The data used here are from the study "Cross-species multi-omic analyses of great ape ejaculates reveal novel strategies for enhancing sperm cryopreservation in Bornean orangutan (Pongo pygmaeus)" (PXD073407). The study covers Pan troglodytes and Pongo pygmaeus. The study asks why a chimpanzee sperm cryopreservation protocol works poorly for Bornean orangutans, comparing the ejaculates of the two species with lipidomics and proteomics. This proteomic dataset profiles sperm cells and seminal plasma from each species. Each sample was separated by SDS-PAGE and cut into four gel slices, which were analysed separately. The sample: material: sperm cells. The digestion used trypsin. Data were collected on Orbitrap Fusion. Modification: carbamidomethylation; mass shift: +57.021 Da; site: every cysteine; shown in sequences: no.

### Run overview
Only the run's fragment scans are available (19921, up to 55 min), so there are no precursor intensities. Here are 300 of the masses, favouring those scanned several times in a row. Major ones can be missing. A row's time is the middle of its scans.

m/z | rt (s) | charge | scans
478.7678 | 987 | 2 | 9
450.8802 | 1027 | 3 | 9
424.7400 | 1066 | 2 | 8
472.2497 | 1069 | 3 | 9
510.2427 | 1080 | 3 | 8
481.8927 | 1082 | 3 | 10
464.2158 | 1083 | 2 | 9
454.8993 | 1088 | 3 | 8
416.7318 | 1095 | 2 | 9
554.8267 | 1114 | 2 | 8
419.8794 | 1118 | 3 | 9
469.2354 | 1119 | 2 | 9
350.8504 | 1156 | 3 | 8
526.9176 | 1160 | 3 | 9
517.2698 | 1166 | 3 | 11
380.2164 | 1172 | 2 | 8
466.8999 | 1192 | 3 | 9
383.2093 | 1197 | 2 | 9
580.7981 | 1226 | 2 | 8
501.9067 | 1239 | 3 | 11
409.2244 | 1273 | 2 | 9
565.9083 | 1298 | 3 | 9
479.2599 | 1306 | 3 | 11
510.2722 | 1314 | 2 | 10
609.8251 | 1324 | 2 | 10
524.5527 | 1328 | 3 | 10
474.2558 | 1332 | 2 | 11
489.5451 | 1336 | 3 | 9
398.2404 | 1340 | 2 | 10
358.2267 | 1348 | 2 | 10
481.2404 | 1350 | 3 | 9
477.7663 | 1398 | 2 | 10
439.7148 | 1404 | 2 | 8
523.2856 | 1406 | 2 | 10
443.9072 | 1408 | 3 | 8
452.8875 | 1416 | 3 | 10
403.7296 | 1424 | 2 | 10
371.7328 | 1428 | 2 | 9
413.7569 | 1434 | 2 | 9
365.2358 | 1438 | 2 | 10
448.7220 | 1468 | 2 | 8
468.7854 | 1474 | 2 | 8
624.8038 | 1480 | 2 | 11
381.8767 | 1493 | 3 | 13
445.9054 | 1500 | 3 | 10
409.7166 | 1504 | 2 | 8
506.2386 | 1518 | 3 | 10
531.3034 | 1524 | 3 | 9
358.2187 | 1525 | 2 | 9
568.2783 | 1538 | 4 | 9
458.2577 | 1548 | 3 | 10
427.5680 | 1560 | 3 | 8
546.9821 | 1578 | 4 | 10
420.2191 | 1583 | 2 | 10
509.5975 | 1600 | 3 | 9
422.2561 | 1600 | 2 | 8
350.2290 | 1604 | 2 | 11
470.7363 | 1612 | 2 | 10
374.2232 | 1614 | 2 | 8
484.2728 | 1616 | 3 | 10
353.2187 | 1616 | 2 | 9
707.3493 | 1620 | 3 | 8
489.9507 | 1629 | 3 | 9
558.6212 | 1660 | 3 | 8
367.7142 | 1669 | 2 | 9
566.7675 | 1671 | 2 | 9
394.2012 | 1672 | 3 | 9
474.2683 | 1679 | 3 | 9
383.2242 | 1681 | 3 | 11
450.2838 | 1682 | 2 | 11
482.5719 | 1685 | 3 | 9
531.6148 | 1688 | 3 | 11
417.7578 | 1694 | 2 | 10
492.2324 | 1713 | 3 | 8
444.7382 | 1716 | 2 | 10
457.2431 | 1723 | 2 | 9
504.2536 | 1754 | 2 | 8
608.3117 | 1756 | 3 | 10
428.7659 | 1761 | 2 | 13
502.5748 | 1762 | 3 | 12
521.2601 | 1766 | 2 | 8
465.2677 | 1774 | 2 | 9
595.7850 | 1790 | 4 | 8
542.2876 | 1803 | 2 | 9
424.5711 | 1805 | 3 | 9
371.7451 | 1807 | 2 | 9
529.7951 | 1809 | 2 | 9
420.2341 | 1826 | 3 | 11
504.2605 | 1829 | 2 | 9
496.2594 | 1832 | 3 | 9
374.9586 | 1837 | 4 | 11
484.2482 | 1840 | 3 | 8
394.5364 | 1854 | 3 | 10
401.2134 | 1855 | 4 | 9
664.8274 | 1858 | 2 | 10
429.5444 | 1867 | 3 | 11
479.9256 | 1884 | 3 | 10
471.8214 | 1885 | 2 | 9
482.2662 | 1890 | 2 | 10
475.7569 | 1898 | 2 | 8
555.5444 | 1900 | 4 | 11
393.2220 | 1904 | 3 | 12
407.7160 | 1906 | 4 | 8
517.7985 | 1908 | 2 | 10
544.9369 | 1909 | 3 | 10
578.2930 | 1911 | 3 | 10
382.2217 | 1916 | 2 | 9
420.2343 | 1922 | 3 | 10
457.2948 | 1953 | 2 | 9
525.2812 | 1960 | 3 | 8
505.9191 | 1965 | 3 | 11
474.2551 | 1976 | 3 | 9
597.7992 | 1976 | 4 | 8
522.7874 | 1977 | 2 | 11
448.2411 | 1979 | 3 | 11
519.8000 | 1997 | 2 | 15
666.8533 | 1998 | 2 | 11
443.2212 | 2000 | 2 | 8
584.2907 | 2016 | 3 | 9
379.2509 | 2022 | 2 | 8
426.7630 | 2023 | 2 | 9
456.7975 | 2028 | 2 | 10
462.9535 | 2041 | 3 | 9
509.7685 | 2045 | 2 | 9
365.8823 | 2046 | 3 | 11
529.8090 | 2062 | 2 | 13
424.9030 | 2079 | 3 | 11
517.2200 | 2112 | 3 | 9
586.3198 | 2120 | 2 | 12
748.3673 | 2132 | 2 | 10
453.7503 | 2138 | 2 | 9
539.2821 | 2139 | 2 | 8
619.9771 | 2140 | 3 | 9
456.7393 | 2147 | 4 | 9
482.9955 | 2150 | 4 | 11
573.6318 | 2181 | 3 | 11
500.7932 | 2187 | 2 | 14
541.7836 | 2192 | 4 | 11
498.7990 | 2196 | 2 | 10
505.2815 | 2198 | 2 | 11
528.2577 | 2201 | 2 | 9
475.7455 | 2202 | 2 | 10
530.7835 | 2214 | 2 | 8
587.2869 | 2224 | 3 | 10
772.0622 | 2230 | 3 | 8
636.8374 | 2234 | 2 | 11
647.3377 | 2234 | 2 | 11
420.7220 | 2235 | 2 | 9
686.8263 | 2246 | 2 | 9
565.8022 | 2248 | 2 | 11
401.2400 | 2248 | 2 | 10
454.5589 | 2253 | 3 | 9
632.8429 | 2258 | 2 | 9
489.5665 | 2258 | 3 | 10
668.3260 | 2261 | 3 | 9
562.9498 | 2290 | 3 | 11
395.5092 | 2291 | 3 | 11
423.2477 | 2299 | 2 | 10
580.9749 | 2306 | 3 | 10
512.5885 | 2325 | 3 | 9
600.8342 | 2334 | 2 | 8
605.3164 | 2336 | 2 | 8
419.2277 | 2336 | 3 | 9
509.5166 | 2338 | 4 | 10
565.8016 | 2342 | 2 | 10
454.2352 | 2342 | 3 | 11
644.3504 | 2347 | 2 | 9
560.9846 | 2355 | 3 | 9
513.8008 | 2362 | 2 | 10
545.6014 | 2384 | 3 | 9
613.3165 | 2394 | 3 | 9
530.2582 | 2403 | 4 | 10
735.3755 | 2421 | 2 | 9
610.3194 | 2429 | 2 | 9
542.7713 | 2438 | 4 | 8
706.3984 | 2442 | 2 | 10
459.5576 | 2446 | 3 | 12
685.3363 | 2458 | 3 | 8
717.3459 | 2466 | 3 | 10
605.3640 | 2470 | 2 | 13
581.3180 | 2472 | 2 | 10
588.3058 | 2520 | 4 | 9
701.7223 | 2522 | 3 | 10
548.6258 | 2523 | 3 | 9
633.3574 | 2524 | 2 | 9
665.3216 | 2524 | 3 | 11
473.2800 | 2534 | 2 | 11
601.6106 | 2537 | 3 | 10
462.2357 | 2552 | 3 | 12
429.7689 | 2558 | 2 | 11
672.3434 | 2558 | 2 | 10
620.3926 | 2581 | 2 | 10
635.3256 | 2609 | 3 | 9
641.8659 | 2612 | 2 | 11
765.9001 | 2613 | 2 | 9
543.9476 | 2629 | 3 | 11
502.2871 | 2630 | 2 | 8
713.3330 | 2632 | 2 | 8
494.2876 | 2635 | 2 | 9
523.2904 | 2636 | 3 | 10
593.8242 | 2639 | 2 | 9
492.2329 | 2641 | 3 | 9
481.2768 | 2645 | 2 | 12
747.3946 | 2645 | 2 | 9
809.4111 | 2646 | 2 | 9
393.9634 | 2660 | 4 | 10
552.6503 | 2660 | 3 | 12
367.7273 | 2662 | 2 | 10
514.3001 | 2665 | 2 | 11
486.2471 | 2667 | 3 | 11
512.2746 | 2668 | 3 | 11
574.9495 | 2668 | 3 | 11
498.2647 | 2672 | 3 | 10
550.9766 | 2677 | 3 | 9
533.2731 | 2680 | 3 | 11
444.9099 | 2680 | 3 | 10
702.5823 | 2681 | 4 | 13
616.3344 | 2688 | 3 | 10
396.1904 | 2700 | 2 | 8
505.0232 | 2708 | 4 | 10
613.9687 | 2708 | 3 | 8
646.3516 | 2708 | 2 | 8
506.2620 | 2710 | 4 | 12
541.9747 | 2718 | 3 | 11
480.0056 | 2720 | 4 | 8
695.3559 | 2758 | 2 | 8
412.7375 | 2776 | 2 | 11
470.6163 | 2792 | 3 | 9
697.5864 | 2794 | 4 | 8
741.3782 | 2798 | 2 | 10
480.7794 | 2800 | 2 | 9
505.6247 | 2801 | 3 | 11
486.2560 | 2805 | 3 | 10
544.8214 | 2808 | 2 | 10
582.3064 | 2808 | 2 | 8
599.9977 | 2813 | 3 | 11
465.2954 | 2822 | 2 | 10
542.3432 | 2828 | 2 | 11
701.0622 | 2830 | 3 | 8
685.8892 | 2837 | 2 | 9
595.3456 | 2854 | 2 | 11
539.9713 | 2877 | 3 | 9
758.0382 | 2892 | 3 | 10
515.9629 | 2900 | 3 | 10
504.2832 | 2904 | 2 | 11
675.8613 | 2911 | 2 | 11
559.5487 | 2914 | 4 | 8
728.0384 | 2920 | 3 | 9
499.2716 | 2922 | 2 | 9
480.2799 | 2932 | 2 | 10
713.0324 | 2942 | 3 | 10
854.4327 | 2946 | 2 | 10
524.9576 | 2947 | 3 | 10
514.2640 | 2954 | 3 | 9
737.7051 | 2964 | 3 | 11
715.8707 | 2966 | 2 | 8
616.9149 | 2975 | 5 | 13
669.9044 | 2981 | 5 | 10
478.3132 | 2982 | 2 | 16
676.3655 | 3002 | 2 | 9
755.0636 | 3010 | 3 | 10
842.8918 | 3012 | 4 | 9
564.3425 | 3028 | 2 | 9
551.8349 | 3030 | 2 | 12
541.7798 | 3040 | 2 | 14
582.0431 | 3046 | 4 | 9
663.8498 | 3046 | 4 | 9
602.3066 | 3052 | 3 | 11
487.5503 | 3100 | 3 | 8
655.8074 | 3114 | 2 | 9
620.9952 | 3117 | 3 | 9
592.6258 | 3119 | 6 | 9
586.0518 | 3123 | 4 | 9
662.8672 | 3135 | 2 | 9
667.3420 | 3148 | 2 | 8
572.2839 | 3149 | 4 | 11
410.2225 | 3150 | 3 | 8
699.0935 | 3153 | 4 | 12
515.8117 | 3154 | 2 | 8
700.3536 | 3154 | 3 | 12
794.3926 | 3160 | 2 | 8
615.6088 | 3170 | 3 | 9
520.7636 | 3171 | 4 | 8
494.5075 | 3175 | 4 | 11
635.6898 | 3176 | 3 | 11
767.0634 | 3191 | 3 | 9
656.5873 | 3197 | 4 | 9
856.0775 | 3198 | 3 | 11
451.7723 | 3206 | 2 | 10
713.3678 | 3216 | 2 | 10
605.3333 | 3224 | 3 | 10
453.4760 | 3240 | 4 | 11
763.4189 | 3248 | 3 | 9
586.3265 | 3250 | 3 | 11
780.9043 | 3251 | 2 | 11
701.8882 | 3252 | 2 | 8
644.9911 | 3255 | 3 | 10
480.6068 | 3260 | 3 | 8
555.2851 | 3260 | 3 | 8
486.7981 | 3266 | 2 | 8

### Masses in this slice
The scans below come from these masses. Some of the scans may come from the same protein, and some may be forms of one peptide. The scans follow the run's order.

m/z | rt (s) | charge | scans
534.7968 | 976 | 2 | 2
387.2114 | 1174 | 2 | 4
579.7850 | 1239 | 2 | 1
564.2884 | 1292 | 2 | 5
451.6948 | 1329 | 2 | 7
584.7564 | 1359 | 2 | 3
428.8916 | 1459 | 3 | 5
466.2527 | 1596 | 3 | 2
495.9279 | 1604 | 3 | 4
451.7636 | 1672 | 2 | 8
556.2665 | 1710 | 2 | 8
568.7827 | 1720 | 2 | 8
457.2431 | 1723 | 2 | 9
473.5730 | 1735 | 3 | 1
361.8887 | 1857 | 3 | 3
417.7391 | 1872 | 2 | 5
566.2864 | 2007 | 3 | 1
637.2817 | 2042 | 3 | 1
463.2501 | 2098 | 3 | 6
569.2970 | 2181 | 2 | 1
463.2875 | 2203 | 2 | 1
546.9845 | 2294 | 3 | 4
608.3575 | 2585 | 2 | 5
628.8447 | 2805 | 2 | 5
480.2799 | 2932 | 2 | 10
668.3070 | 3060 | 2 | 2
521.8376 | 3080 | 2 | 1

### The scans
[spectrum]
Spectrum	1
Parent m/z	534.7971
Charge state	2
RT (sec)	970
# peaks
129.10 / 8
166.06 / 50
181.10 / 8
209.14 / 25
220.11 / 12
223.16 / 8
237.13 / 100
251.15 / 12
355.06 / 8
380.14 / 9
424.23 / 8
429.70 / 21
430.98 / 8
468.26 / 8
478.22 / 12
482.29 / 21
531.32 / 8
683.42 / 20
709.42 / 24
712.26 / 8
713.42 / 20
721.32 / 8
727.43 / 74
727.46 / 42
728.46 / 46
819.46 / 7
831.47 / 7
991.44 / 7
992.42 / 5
Best candidate: unidentified

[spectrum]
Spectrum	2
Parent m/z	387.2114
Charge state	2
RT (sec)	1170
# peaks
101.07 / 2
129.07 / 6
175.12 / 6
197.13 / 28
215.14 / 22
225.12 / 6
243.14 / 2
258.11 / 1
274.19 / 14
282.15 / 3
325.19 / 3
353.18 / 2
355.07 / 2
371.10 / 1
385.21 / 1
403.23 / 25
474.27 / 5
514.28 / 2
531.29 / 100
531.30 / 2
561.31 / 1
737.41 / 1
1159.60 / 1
Best candidate: EIGAEVR [secure, 99%]
Peak labels: y5 531.29; y3 403.23; a2 215.14; y2 274.19; int GA 129.07; b2-18 225.12; y1 175.12; y4 474.27; b3-18 282.15; b2 243.14; b4-18 353.18; y3-18 385.21; int GAE 258.11

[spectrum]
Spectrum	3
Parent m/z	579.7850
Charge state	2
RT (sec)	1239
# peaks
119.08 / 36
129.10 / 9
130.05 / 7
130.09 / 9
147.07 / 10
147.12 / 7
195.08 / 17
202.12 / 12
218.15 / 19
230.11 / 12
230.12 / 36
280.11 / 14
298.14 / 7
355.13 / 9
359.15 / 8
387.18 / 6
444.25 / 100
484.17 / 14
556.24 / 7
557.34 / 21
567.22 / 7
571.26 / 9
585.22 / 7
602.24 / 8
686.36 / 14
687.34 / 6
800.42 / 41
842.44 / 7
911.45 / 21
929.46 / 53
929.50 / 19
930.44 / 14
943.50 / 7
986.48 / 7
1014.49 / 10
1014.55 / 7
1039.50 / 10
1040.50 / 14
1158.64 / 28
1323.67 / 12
Best candidate: TQENELPEAK [secure, 99%]
Peak labels: y4 444.25; y8 929.46; y7 800.42; b2 230.12; y5 557.34; y8-18 911.45; y2 218.15; y9-17 1040.50; y6 686.36; y9-18 1039.50; y1-18 129.10; b3 359.15; b5 602.24; int PEA 298.14; b5-17 585.22

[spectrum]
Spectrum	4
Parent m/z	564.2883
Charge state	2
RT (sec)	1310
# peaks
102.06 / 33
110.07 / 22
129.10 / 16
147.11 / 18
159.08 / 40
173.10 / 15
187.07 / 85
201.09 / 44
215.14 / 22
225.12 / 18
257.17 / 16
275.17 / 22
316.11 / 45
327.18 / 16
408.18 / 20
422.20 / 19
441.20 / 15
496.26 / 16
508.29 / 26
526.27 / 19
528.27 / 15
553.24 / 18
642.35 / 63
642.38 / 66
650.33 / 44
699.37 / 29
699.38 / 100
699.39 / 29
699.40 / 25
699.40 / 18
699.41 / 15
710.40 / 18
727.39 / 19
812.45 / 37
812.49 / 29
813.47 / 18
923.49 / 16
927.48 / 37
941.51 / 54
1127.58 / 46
Best candidate: GEELGPGNVQK [secure, 99%]
Peak labels: y7 699.38; b2 187.07; y6 642.35; y9 941.51; b3 316.11; a2 159.08; y8 812.45; E immonium 102.06; y2 275.17; y1 147.11; y1-18 129.10; y9-18 923.49; y5-17 528.27

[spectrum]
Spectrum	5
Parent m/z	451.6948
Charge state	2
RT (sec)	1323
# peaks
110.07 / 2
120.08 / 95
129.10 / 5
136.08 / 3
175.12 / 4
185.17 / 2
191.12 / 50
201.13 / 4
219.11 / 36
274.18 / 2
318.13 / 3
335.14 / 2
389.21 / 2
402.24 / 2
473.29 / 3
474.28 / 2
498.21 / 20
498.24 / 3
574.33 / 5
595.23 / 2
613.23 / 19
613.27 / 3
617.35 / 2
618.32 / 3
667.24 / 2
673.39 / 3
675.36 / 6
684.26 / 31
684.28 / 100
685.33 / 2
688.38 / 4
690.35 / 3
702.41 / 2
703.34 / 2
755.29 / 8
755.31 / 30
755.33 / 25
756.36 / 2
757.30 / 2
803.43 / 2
Best candidate: FAAN[Deamidated]YCR [secure, 99%]
Peak labels: y5 684.28; F immonium 120.08; a2 191.12; b2 219.11; y6 755.31; y3 498.21; y4 613.23; y1 175.12; Y immonium 136.08; y2-17 318.13; y2 335.14; y5-17 667.24; y4-18 595.23

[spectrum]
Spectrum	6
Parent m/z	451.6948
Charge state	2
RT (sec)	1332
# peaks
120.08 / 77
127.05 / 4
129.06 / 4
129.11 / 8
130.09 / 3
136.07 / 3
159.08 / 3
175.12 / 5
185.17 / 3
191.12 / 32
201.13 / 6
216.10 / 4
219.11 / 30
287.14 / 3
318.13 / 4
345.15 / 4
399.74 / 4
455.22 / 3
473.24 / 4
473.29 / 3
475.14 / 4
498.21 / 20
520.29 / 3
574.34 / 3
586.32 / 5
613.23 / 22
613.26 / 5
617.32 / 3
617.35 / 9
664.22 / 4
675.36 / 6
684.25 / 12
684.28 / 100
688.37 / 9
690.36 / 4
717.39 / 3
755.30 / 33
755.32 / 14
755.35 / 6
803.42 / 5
The same precursor as scan 5 and at about the same time. Shared peaks include that scan's b2, y1, y3, y4, y5 and y6.
Best candidate: FAAN[Deamidated]YCR [secure, 99%]
Peak labels: y5 684.28; F immonium 120.08; a2 191.12; b2 219.11; y4 613.23; y3 498.21; y6 755.32; y1 175.12; y2-17 318.13; Y immonium 136.07

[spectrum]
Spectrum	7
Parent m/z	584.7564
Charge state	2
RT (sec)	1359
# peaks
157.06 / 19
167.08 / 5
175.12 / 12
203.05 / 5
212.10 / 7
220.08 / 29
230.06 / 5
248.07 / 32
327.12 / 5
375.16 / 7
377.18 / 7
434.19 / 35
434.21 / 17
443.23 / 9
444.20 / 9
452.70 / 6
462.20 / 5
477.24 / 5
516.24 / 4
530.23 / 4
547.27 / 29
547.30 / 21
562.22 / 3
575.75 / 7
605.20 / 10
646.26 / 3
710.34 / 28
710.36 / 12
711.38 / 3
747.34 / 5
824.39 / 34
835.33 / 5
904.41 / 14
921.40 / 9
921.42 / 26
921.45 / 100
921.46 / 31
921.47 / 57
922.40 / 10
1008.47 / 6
Best candidate: CSPNYLGSDR [secure, 99%]
Peak labels: y8 921.45; y4 434.19; y7 824.39; b2 248.07; a2 220.08; y6 710.34; y8-17 904.41; y1 175.12; b5-17 605.20; y3 377.18; parent-18(2+) 575.75; y8-17(2+) 452.70; y9 1008.47; b2-18 230.06; int SPNY 462.20

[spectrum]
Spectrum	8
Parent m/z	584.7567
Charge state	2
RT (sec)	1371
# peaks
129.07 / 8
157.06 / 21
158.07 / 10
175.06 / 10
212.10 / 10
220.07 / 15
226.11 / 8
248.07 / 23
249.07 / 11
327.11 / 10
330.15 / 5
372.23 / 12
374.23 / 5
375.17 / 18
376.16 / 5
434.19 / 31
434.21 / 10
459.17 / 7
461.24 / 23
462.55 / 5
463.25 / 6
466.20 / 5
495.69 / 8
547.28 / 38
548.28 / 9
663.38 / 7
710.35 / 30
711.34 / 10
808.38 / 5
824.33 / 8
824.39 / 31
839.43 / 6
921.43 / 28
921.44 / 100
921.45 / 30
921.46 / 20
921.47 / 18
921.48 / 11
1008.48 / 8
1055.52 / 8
The same precursor as scan 7 and at about the same time. Shared peaks include scan 7's b2, y4, y6, y7, y8 and y9.
Best candidate: CSPNYLGSDR [secure, 99%]
Peak labels: y8 921.44; y5 547.28; y7 824.39; y4 434.19; y6 710.35; b2 248.07; a2 220.07; int PN 212.10; b3-18 327.11; y9 1008.48; b4 459.17

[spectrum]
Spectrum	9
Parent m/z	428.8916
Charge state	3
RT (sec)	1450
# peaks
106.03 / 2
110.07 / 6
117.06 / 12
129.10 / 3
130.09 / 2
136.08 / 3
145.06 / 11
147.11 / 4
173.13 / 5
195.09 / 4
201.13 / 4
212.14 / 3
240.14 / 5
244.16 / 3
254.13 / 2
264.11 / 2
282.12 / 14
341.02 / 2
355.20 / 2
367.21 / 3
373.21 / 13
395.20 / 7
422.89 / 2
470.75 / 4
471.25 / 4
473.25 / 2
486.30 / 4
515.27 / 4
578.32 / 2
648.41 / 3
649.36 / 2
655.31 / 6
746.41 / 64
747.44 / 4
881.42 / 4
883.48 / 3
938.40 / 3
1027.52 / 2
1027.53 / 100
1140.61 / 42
Best candidate: GSISGHPYLPEK [secure, 99%]
Peak labels: y6 746.41; y10 1140.61; int SGH 282.12; y3 373.21; a2 117.06; b2 145.06; int ISGH 395.20; H immonium 110.07; int SI-28 173.13; b3-18 240.14; y1 147.11; y4 486.30; y8(2+) isotope 471.25; int GH 195.09; int SI 201.13; y8(2+) 470.75; y7 883.48; y1-18 129.10; Y immonium 136.08; y1-17 130.09; parent-18(3+) 422.89; y3-18 355.20; y9 1027.52; int SGH-18 264.11; y5 649.36

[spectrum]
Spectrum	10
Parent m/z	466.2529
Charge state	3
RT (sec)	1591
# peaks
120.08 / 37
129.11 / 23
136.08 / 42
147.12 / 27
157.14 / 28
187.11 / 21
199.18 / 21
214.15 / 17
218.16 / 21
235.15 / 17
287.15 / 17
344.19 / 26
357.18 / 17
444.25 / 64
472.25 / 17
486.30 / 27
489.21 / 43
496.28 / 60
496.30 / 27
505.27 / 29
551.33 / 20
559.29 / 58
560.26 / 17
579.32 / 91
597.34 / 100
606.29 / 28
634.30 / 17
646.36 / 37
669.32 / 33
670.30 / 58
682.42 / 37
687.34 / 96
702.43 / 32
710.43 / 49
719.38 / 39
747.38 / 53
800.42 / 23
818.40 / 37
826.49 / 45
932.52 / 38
Best candidate: REPITLQDPEAK [probable, 90%]
Peak labels: b5 597.34; y6 687.34; b5-18 579.32; y4 444.25; y5 559.29; y6-17 670.30; b6 710.43; y6-18 669.32; y1 147.12; b4 496.30; y7 800.42

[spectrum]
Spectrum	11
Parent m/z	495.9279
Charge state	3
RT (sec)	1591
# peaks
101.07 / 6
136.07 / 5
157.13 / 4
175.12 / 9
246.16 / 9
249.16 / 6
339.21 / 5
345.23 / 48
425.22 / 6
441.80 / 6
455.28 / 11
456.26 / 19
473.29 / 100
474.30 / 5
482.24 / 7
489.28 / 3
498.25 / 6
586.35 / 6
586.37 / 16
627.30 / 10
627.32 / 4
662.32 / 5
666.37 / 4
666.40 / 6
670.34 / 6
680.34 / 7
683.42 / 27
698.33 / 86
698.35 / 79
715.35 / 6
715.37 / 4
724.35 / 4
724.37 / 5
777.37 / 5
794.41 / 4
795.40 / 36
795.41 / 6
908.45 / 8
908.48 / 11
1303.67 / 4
Best candidate: no confident match

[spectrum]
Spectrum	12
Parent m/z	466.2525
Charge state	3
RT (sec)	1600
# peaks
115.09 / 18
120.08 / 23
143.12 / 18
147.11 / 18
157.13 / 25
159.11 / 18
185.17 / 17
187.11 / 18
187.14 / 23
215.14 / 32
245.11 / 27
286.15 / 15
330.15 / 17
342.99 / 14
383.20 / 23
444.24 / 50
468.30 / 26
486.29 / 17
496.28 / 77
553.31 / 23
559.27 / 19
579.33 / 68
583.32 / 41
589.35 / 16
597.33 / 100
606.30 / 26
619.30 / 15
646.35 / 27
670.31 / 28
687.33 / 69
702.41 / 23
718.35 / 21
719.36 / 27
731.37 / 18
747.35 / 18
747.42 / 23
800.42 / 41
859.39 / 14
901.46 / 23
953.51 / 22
Same precursor as scan 10 and at about the same time. The peaks in common include scan 10's b5, y1, y4, y6 and y7.
Best candidate: REPITLQDPEAK [secure, 99%]
Peak labels: b5 597.33; b4 496.28; y6 687.33; b5-18 579.33; y4 444.24; y7 800.42; int IT 215.14; y6-17 670.31; b3 383.20; int IT-28 187.14; y8 901.46; b8 953.51; y5 559.27; y1 147.11; b2 286.15

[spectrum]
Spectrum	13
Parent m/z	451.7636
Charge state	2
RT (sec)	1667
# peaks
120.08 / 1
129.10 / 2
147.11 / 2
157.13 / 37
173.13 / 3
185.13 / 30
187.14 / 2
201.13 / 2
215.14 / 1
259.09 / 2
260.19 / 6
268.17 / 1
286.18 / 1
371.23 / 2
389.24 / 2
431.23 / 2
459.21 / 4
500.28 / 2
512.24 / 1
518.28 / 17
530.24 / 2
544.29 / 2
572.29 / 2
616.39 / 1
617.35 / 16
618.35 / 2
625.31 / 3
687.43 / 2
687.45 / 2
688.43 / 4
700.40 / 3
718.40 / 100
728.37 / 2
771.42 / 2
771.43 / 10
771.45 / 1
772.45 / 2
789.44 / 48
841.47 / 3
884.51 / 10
Best candidate: LATVEELK [secure, 99%]
Peak labels: y6 718.40; y7 789.44; a2 157.13; b2 185.13; y4 518.28; y5 617.35; y7-18 771.43; y2 260.19; b6-18 625.31; y6-18 700.40; int EE 259.09; y4-18 500.28; y3-18 371.23; y1 147.11; y3 389.24; b3 286.18; b3-18 268.17

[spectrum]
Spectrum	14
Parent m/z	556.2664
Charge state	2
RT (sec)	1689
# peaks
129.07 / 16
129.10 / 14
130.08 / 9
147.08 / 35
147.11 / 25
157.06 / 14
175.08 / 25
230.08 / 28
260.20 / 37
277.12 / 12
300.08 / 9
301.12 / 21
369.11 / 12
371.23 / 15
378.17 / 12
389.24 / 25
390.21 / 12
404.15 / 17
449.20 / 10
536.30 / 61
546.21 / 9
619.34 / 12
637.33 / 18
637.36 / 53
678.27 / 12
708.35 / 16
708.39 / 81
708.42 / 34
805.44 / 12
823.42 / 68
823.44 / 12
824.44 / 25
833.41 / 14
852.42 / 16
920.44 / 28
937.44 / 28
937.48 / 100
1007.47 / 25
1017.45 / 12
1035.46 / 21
Best candidate: SSNDATFEIK [secure, 99%]
Peak labels: y8 937.48; y6 708.39; y7 823.42; y4 536.30; y5 637.36; y2 260.20; a2 147.08; y8-17 920.44; int ND 230.08; y3 389.24; y1 147.11; y9-17 1007.47; int NDA 301.12; b4 404.15; y3-18 371.23; y1-18 129.10; int FE 277.12; int TFE 378.17; y5-18 619.34; y1-17 130.08

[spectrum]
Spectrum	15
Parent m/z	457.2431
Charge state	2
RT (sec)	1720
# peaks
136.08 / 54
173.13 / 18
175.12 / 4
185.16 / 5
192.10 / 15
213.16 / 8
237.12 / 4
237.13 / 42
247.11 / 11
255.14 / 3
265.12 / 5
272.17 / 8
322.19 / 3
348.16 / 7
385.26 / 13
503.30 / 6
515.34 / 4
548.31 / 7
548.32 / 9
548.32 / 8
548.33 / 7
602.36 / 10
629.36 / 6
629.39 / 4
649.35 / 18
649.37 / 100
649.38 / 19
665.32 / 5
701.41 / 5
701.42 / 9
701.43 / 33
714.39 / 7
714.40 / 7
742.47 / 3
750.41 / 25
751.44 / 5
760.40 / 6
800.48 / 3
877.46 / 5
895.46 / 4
Best candidate: YTTYLPR [secure, 99%]
Peak labels: y5 649.37; Y immonium 136.08; a2 237.13; y6 750.41; y3 385.26; b2-18 247.11; y2 272.17; y4 548.32; b3-18 348.16; b2 265.12; y1 175.12; y2-17 255.14

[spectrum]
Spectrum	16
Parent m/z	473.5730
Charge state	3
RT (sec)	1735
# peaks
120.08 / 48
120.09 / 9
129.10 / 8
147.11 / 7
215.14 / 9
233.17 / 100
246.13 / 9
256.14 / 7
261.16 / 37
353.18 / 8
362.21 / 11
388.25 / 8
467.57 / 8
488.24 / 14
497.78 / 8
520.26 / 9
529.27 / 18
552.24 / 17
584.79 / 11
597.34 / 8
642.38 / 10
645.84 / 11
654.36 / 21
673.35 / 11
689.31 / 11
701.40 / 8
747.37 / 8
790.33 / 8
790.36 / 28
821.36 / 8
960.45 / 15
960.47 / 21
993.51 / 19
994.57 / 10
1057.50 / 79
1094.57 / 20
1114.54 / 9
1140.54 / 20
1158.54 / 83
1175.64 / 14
Best candidate: FLTPGLTHTM[Oxidation]ER [secure, 99%]
Peak labels: a2 233.17; y10 1158.54; y9 1057.50; F immonium 120.08; b2 261.16; y6 790.36; y10-18 1140.54; y9-64 993.51; y4 552.24; y8 960.45; y4-64 488.24; y5 689.31; b3 362.21; y9-18(2+) 520.26; y9(3+) 353.18; parent-18(3+) 467.57

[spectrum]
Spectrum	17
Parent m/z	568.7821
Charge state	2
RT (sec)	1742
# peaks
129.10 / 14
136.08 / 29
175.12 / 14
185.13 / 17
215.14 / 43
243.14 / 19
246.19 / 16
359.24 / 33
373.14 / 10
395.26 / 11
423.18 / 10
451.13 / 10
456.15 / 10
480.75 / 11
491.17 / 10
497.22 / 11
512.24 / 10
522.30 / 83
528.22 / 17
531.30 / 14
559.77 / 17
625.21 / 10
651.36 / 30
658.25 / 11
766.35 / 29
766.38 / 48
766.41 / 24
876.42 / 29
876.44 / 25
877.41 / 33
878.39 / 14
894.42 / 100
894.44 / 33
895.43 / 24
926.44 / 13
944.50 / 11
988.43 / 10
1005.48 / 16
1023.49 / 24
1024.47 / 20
Best candidate: LEQDEYALR [secure, 99%]
Peak labels: y4 522.30; y6 766.38; a2 215.14; y3 359.24; y7-17 877.41; y7 894.44; y5 651.36; Y immonium 136.08; y7-18 876.42; y8 1023.49; b2 243.14; parent-18(2+) 559.77; y8-18 1005.48; y1 175.12; int EQD 373.14; y8(2+) 512.24

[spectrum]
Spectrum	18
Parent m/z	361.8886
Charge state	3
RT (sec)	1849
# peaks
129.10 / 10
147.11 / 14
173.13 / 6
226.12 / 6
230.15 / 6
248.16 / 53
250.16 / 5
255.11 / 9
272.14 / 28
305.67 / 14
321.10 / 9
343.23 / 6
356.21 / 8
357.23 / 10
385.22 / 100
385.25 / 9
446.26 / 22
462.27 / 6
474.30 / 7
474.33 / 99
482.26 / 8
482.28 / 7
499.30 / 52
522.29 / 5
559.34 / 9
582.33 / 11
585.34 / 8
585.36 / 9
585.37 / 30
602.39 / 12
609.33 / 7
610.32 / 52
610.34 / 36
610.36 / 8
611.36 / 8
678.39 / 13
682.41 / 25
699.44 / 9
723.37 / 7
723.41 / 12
Best candidate: DRIPQILTK [secure, 99%]
Peak labels: b3 385.22; y4 474.33; y2 248.16; b5 610.34; b2 272.14; y6-17 682.41; b5(2+) 305.67; y1 147.11; b6 723.41; y5 602.39; a3 357.23; y6 699.44; b2-17 255.11; y5-17 585.36; parent-17(3+) 356.21; b4 482.28; y2-18 230.15; y3-18 343.23

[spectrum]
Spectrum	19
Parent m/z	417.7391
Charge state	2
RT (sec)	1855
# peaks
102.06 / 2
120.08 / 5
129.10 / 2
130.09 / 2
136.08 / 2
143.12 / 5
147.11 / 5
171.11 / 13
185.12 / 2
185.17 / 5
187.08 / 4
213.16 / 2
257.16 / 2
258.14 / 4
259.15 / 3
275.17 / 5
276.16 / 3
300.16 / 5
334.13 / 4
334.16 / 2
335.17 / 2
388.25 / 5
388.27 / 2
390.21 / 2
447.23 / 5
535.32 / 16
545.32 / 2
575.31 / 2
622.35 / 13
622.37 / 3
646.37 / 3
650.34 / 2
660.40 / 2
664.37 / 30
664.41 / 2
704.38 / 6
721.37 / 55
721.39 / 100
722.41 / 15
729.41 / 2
Best candidate: LGEFLQK [secure, 99%]
Peak labels: y6 721.39; y5 664.37; y4 535.32; b2 171.11; y1 147.11; y2 275.17; F immonium 120.08; a2 143.12; y3 388.25; b4 447.23; b3 300.16; y2-17 258.14; E immonium 102.06; y2-18 257.16

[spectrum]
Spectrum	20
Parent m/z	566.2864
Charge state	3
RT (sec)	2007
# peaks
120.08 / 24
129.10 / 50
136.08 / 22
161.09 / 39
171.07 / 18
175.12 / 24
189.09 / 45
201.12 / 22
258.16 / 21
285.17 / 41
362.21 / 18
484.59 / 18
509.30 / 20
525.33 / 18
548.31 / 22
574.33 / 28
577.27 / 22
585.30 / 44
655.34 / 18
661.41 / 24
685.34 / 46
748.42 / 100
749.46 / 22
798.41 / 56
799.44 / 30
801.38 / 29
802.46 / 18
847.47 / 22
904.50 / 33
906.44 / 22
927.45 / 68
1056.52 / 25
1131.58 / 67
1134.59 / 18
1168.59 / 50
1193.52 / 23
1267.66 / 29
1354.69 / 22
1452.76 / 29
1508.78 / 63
Best candidate: TSGPSVIQEIHQESGK [probable, 90%]
Peak labels: y8 927.45; b11-18 1131.58; y14 1508.78; y7 798.41; y1-18 129.10; y10 1168.59; y6 685.34; b2 189.09; a2 161.09; y11 1267.66; y12 1354.69

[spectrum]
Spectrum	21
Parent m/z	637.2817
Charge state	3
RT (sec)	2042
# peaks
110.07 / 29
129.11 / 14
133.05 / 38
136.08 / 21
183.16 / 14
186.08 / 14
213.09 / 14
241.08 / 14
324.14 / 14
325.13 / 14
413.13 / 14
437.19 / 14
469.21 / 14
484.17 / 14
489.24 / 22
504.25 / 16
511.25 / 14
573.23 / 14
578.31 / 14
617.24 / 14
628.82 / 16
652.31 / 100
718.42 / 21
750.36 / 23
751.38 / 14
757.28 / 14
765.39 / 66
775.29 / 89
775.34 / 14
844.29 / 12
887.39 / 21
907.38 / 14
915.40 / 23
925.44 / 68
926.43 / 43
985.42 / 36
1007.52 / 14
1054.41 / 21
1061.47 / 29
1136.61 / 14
Best candidate: YQHCDAPICLYEQGR [probable, 90%]
Peak labels: y5 652.31; b6 775.29; y6 765.39; b8 985.42; H immonium 110.07; y4 489.24; Y immonium 136.08; int HCD 413.13; int CLY 437.19; y8-17(2+) 511.25; b9(2+) 573.23; b6-18 757.28

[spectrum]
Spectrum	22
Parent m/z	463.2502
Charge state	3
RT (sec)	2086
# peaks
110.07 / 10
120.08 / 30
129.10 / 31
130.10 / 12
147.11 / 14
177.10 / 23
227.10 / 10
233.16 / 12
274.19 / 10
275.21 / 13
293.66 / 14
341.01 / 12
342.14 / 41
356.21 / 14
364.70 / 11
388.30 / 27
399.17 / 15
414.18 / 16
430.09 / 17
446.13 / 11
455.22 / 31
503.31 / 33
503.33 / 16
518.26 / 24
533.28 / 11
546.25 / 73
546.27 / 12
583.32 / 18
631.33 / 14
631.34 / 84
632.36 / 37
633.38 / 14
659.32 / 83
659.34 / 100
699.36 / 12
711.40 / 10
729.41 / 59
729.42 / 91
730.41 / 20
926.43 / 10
Best candidate: GFHGFLPEDIKK [secure, 99%]
Peak labels: b6 659.34; a6 631.34; b5 546.25; y6 729.41; y5 632.36; y4 503.31; y1-18 129.10; F immonium 120.08; y3 388.30; a2 177.10; y10-18(2+) 583.32; b4 399.17; y6-18(2+) 356.21; y1 147.11; y2 275.21; H immonium 110.07; y6-18 711.40; int PE 227.10

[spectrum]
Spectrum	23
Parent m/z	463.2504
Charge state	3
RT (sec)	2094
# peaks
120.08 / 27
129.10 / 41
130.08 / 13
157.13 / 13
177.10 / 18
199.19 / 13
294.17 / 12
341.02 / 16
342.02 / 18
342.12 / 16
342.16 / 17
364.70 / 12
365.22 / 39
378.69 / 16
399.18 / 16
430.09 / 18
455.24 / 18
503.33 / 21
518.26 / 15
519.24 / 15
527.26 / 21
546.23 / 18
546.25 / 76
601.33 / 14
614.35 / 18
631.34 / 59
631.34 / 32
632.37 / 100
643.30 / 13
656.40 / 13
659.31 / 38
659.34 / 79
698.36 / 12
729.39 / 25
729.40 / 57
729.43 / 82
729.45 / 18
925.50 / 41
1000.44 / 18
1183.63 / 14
The same precursor as scan 22 and at about the same time. Recurring here: that scan's b4, b5, b6, y5 and y6.
Best candidate: GFHGFLPEDIKK [secure, 99%]
Peak labels: y5 632.37; b6 659.34; b5 546.25; y6 729.40; y1-18 129.10; y6(2+) 365.22; a6 631.34; F immonium 120.08; y4 503.33; b9 1000.44; a2 177.10; int HGFL 455.24; y5-18 614.35; b3 342.16; b7(2+) 378.69; b4 399.18; a5 518.26; y10 1183.63

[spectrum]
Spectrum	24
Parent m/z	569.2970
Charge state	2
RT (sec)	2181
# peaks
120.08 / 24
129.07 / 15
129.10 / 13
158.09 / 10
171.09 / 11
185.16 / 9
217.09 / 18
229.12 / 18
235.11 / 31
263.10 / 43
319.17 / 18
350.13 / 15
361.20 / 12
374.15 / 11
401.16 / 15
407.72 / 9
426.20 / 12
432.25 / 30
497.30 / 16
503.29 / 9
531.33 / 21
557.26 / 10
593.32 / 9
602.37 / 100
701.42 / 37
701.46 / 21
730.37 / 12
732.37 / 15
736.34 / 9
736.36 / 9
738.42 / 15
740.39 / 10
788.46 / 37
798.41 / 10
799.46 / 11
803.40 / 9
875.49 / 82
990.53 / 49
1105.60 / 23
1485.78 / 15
Best candidate: FDSSVAVLGSR [secure, 99%]
Peak labels: y6 602.37; y9 875.49; y10 990.53; b2 263.10; y8 788.46; y7 701.42; a2 235.11; y4 432.25; F immonium 120.08; y5 531.33; y3 319.17; b3 350.13; y1-17 158.09

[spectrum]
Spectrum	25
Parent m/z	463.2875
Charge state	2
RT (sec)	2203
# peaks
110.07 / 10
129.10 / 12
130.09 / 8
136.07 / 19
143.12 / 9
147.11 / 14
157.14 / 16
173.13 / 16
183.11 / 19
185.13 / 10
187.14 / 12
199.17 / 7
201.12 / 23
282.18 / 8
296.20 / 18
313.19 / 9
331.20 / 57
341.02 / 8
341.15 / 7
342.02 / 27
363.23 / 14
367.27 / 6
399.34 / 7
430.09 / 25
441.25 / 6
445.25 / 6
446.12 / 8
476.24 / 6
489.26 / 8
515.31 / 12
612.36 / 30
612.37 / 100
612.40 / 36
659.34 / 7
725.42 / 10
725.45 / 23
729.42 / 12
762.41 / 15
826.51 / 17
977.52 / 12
Best candidate: VTLPAIPSK [secure, 99%]
Peak labels: y6 612.37; y3 331.20; y7 725.45; b2 201.12; b2-18 183.11; b3-18 296.20; y8 826.51; a2 173.13; y7(2+) 363.23; y5 515.31; int AI 185.13; y3-18 313.19; int LPA 282.18

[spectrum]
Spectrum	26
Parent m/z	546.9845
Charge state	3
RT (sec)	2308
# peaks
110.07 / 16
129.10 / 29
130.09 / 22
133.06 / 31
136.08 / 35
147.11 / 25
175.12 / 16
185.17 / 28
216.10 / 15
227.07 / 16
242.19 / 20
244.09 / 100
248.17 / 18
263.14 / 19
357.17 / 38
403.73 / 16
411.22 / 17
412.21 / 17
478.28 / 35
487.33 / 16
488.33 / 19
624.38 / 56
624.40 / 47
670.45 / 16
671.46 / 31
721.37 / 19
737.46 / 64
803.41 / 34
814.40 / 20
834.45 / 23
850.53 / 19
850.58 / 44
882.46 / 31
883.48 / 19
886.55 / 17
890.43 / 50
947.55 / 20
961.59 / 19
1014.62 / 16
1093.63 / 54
Best candidate: no confident match

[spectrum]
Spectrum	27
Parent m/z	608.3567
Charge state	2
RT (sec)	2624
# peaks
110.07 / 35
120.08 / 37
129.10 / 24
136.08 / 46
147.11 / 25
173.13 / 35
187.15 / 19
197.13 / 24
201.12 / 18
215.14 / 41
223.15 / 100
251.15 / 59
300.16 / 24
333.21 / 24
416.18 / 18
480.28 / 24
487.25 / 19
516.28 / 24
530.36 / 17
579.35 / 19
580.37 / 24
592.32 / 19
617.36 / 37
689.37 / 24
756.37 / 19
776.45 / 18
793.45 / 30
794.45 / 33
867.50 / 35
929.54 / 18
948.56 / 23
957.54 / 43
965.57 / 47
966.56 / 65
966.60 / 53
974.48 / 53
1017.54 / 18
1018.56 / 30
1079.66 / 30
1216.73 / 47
Best candidate: no peptide assigned

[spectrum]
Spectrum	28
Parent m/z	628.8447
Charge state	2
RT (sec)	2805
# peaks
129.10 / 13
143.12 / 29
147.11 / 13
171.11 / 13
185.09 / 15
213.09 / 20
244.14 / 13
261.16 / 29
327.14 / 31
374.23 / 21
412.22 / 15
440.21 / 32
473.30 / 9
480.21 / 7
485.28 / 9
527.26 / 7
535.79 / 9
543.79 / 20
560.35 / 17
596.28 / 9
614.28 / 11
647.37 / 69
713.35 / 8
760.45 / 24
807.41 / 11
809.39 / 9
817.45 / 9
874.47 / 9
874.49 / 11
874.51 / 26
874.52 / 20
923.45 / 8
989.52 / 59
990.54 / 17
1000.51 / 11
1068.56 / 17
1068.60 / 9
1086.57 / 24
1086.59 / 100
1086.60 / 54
Best candidate: GLPDNISSVLNK [secure, 99%]
Peak labels: y6 647.37; y9 989.52; int LPDN 440.21; y2 261.16; a2 143.12; y7 760.45; y10 1086.57; y3 374.23; int PD 213.09; y10(2+) 543.79; y10-18 1068.56; y5 560.35; y1 147.11; b2 171.11; int PDNISS 614.28; y8 874.49; b5-17 480.21

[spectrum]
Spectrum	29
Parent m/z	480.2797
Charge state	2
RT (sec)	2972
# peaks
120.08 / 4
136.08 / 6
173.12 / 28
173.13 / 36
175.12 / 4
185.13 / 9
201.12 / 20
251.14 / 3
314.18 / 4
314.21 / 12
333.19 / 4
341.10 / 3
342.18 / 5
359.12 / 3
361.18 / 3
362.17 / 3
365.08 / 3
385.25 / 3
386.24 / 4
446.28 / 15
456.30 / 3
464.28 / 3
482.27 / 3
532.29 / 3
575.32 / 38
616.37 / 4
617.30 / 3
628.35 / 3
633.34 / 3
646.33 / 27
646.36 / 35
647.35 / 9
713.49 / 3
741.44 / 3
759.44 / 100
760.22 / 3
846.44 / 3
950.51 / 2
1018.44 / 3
Best candidate: SILAELTGR [secure, 99%]
Peak labels: y7 759.44; y5 575.32; a2 173.13; y6 646.36; b2 201.12; y4 446.28; b3 314.21; int LA 185.13; y1 175.12; y3 333.19; y7-18 741.44; b4 385.25; y6-18 628.35

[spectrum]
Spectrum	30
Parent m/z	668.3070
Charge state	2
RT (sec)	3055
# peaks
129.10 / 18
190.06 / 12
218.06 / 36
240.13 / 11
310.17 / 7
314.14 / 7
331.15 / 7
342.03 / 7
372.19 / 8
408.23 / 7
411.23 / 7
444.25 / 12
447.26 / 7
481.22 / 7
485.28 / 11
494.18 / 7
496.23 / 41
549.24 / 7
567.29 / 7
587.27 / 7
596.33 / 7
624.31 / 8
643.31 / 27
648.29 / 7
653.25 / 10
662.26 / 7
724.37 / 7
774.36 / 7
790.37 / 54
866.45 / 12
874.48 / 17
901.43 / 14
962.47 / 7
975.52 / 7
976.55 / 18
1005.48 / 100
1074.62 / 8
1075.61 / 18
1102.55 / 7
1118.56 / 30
Best candidate: GCLSQFFGEYK [secure, 99%]
Peak labels: y8 1005.48; y6 790.37; y4 496.23; b2 218.06; y9 1118.56; y5 643.31; y1-18 129.10; a2 190.06

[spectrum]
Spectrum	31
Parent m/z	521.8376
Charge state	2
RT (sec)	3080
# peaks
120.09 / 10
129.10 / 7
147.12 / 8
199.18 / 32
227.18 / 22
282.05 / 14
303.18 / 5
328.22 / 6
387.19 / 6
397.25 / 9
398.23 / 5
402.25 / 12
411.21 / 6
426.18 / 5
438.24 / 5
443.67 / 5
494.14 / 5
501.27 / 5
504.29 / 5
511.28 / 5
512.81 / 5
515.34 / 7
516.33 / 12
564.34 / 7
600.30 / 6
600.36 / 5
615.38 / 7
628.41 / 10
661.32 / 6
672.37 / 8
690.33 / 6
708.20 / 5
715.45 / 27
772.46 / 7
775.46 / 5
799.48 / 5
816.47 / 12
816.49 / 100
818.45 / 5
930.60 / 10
Best candidate: ILTSILNIR [probable, 90%]
Peak labels: y7 816.49; a2 199.18; y6 715.45; b2 227.18; y3 402.25; y5 628.41; b4-18 397.25; y4 515.34; b3 328.22; y7-17 799.48

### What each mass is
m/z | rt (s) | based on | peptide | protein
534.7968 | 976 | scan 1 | not assigned | -
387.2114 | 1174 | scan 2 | EIGAEVR | PDHA2
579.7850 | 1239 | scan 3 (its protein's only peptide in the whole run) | TQENELPEAK | FNDC8 (rests on one peptide)
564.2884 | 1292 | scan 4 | GEELGPGNVQK | MTCH2
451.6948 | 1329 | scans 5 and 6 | FAAN[Deamidated]YCR | PDHA2
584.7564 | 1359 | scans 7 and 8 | CSPNYLGSDR | SPMIP6
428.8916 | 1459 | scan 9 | GSISGHPYLPEK | SPMIP6
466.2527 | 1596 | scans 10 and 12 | REPITLQDPEAK | CYB5R2
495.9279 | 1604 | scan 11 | not assigned | -
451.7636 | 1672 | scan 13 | LATVEELK | PDHA2
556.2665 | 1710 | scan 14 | SSNDATFEIK | PDHA2
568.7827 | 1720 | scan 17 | LEQDEYALR | HADHB
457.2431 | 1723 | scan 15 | YTTYLPR | SPMIP6
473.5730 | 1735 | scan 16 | FLTPGLTHTM[Oxidation]ER | SPMIP6
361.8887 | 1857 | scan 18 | DRIPQILTK | ARMT1
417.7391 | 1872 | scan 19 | LGEFLQK | PHF7
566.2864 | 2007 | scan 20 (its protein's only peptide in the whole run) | TSGPSVIQEIHQESGK | C10orf62 isoform 1 (A0A2J8PDL7) (rests on one peptide)
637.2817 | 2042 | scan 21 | YQHCDAPICLYEQGR | PHF7
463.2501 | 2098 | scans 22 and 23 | GFHGFLPEDIKK | PHF7
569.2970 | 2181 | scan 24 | FDSSVAVLGSR | TRIM69
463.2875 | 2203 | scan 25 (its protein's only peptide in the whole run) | VTLPAIPSK | ZAN (rests on one peptide)
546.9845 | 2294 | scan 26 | not assigned | -
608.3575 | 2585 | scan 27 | not assigned | -
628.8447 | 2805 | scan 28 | GLPDNISSVLNK | UGP2
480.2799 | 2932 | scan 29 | SILAELTGR | PDHA2
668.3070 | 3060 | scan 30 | GCLSQFFGEYK | PHF7
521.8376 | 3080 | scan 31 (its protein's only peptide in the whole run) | ILTSILNIR | ZMYND12 (rests on one peptide)

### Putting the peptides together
- Scans 2, 5, 6, 13, 14 and 29: 5 peptides of Pyruvate dehydrogenase E1 component subunit alpha (PDHA2, H2QPX0, Pan troglodytes). These scans cover residues 81-90, 184-192, 319-325 and 380-394 of its 441 residues.
- Scans 7, 8, 9, 15 and 16: 4 peptides of Sperm microtubule inner protein 6 (SPMIP6, A0A2I3RIL6, Pan troglodytes). These scans cover residues 42-53, 75-86, 97-106 and 123-129 of its 262 residues.
- Scans 19, 21, 22, 23 and 30: 4 peptides of E3 ubiquitin-protein ligase PHF7 (PHF7, G2HGP1, Pan troglodytes). These scans cover residues 46-52, 77-88, 128-138 and 245-259 of its 381 residues.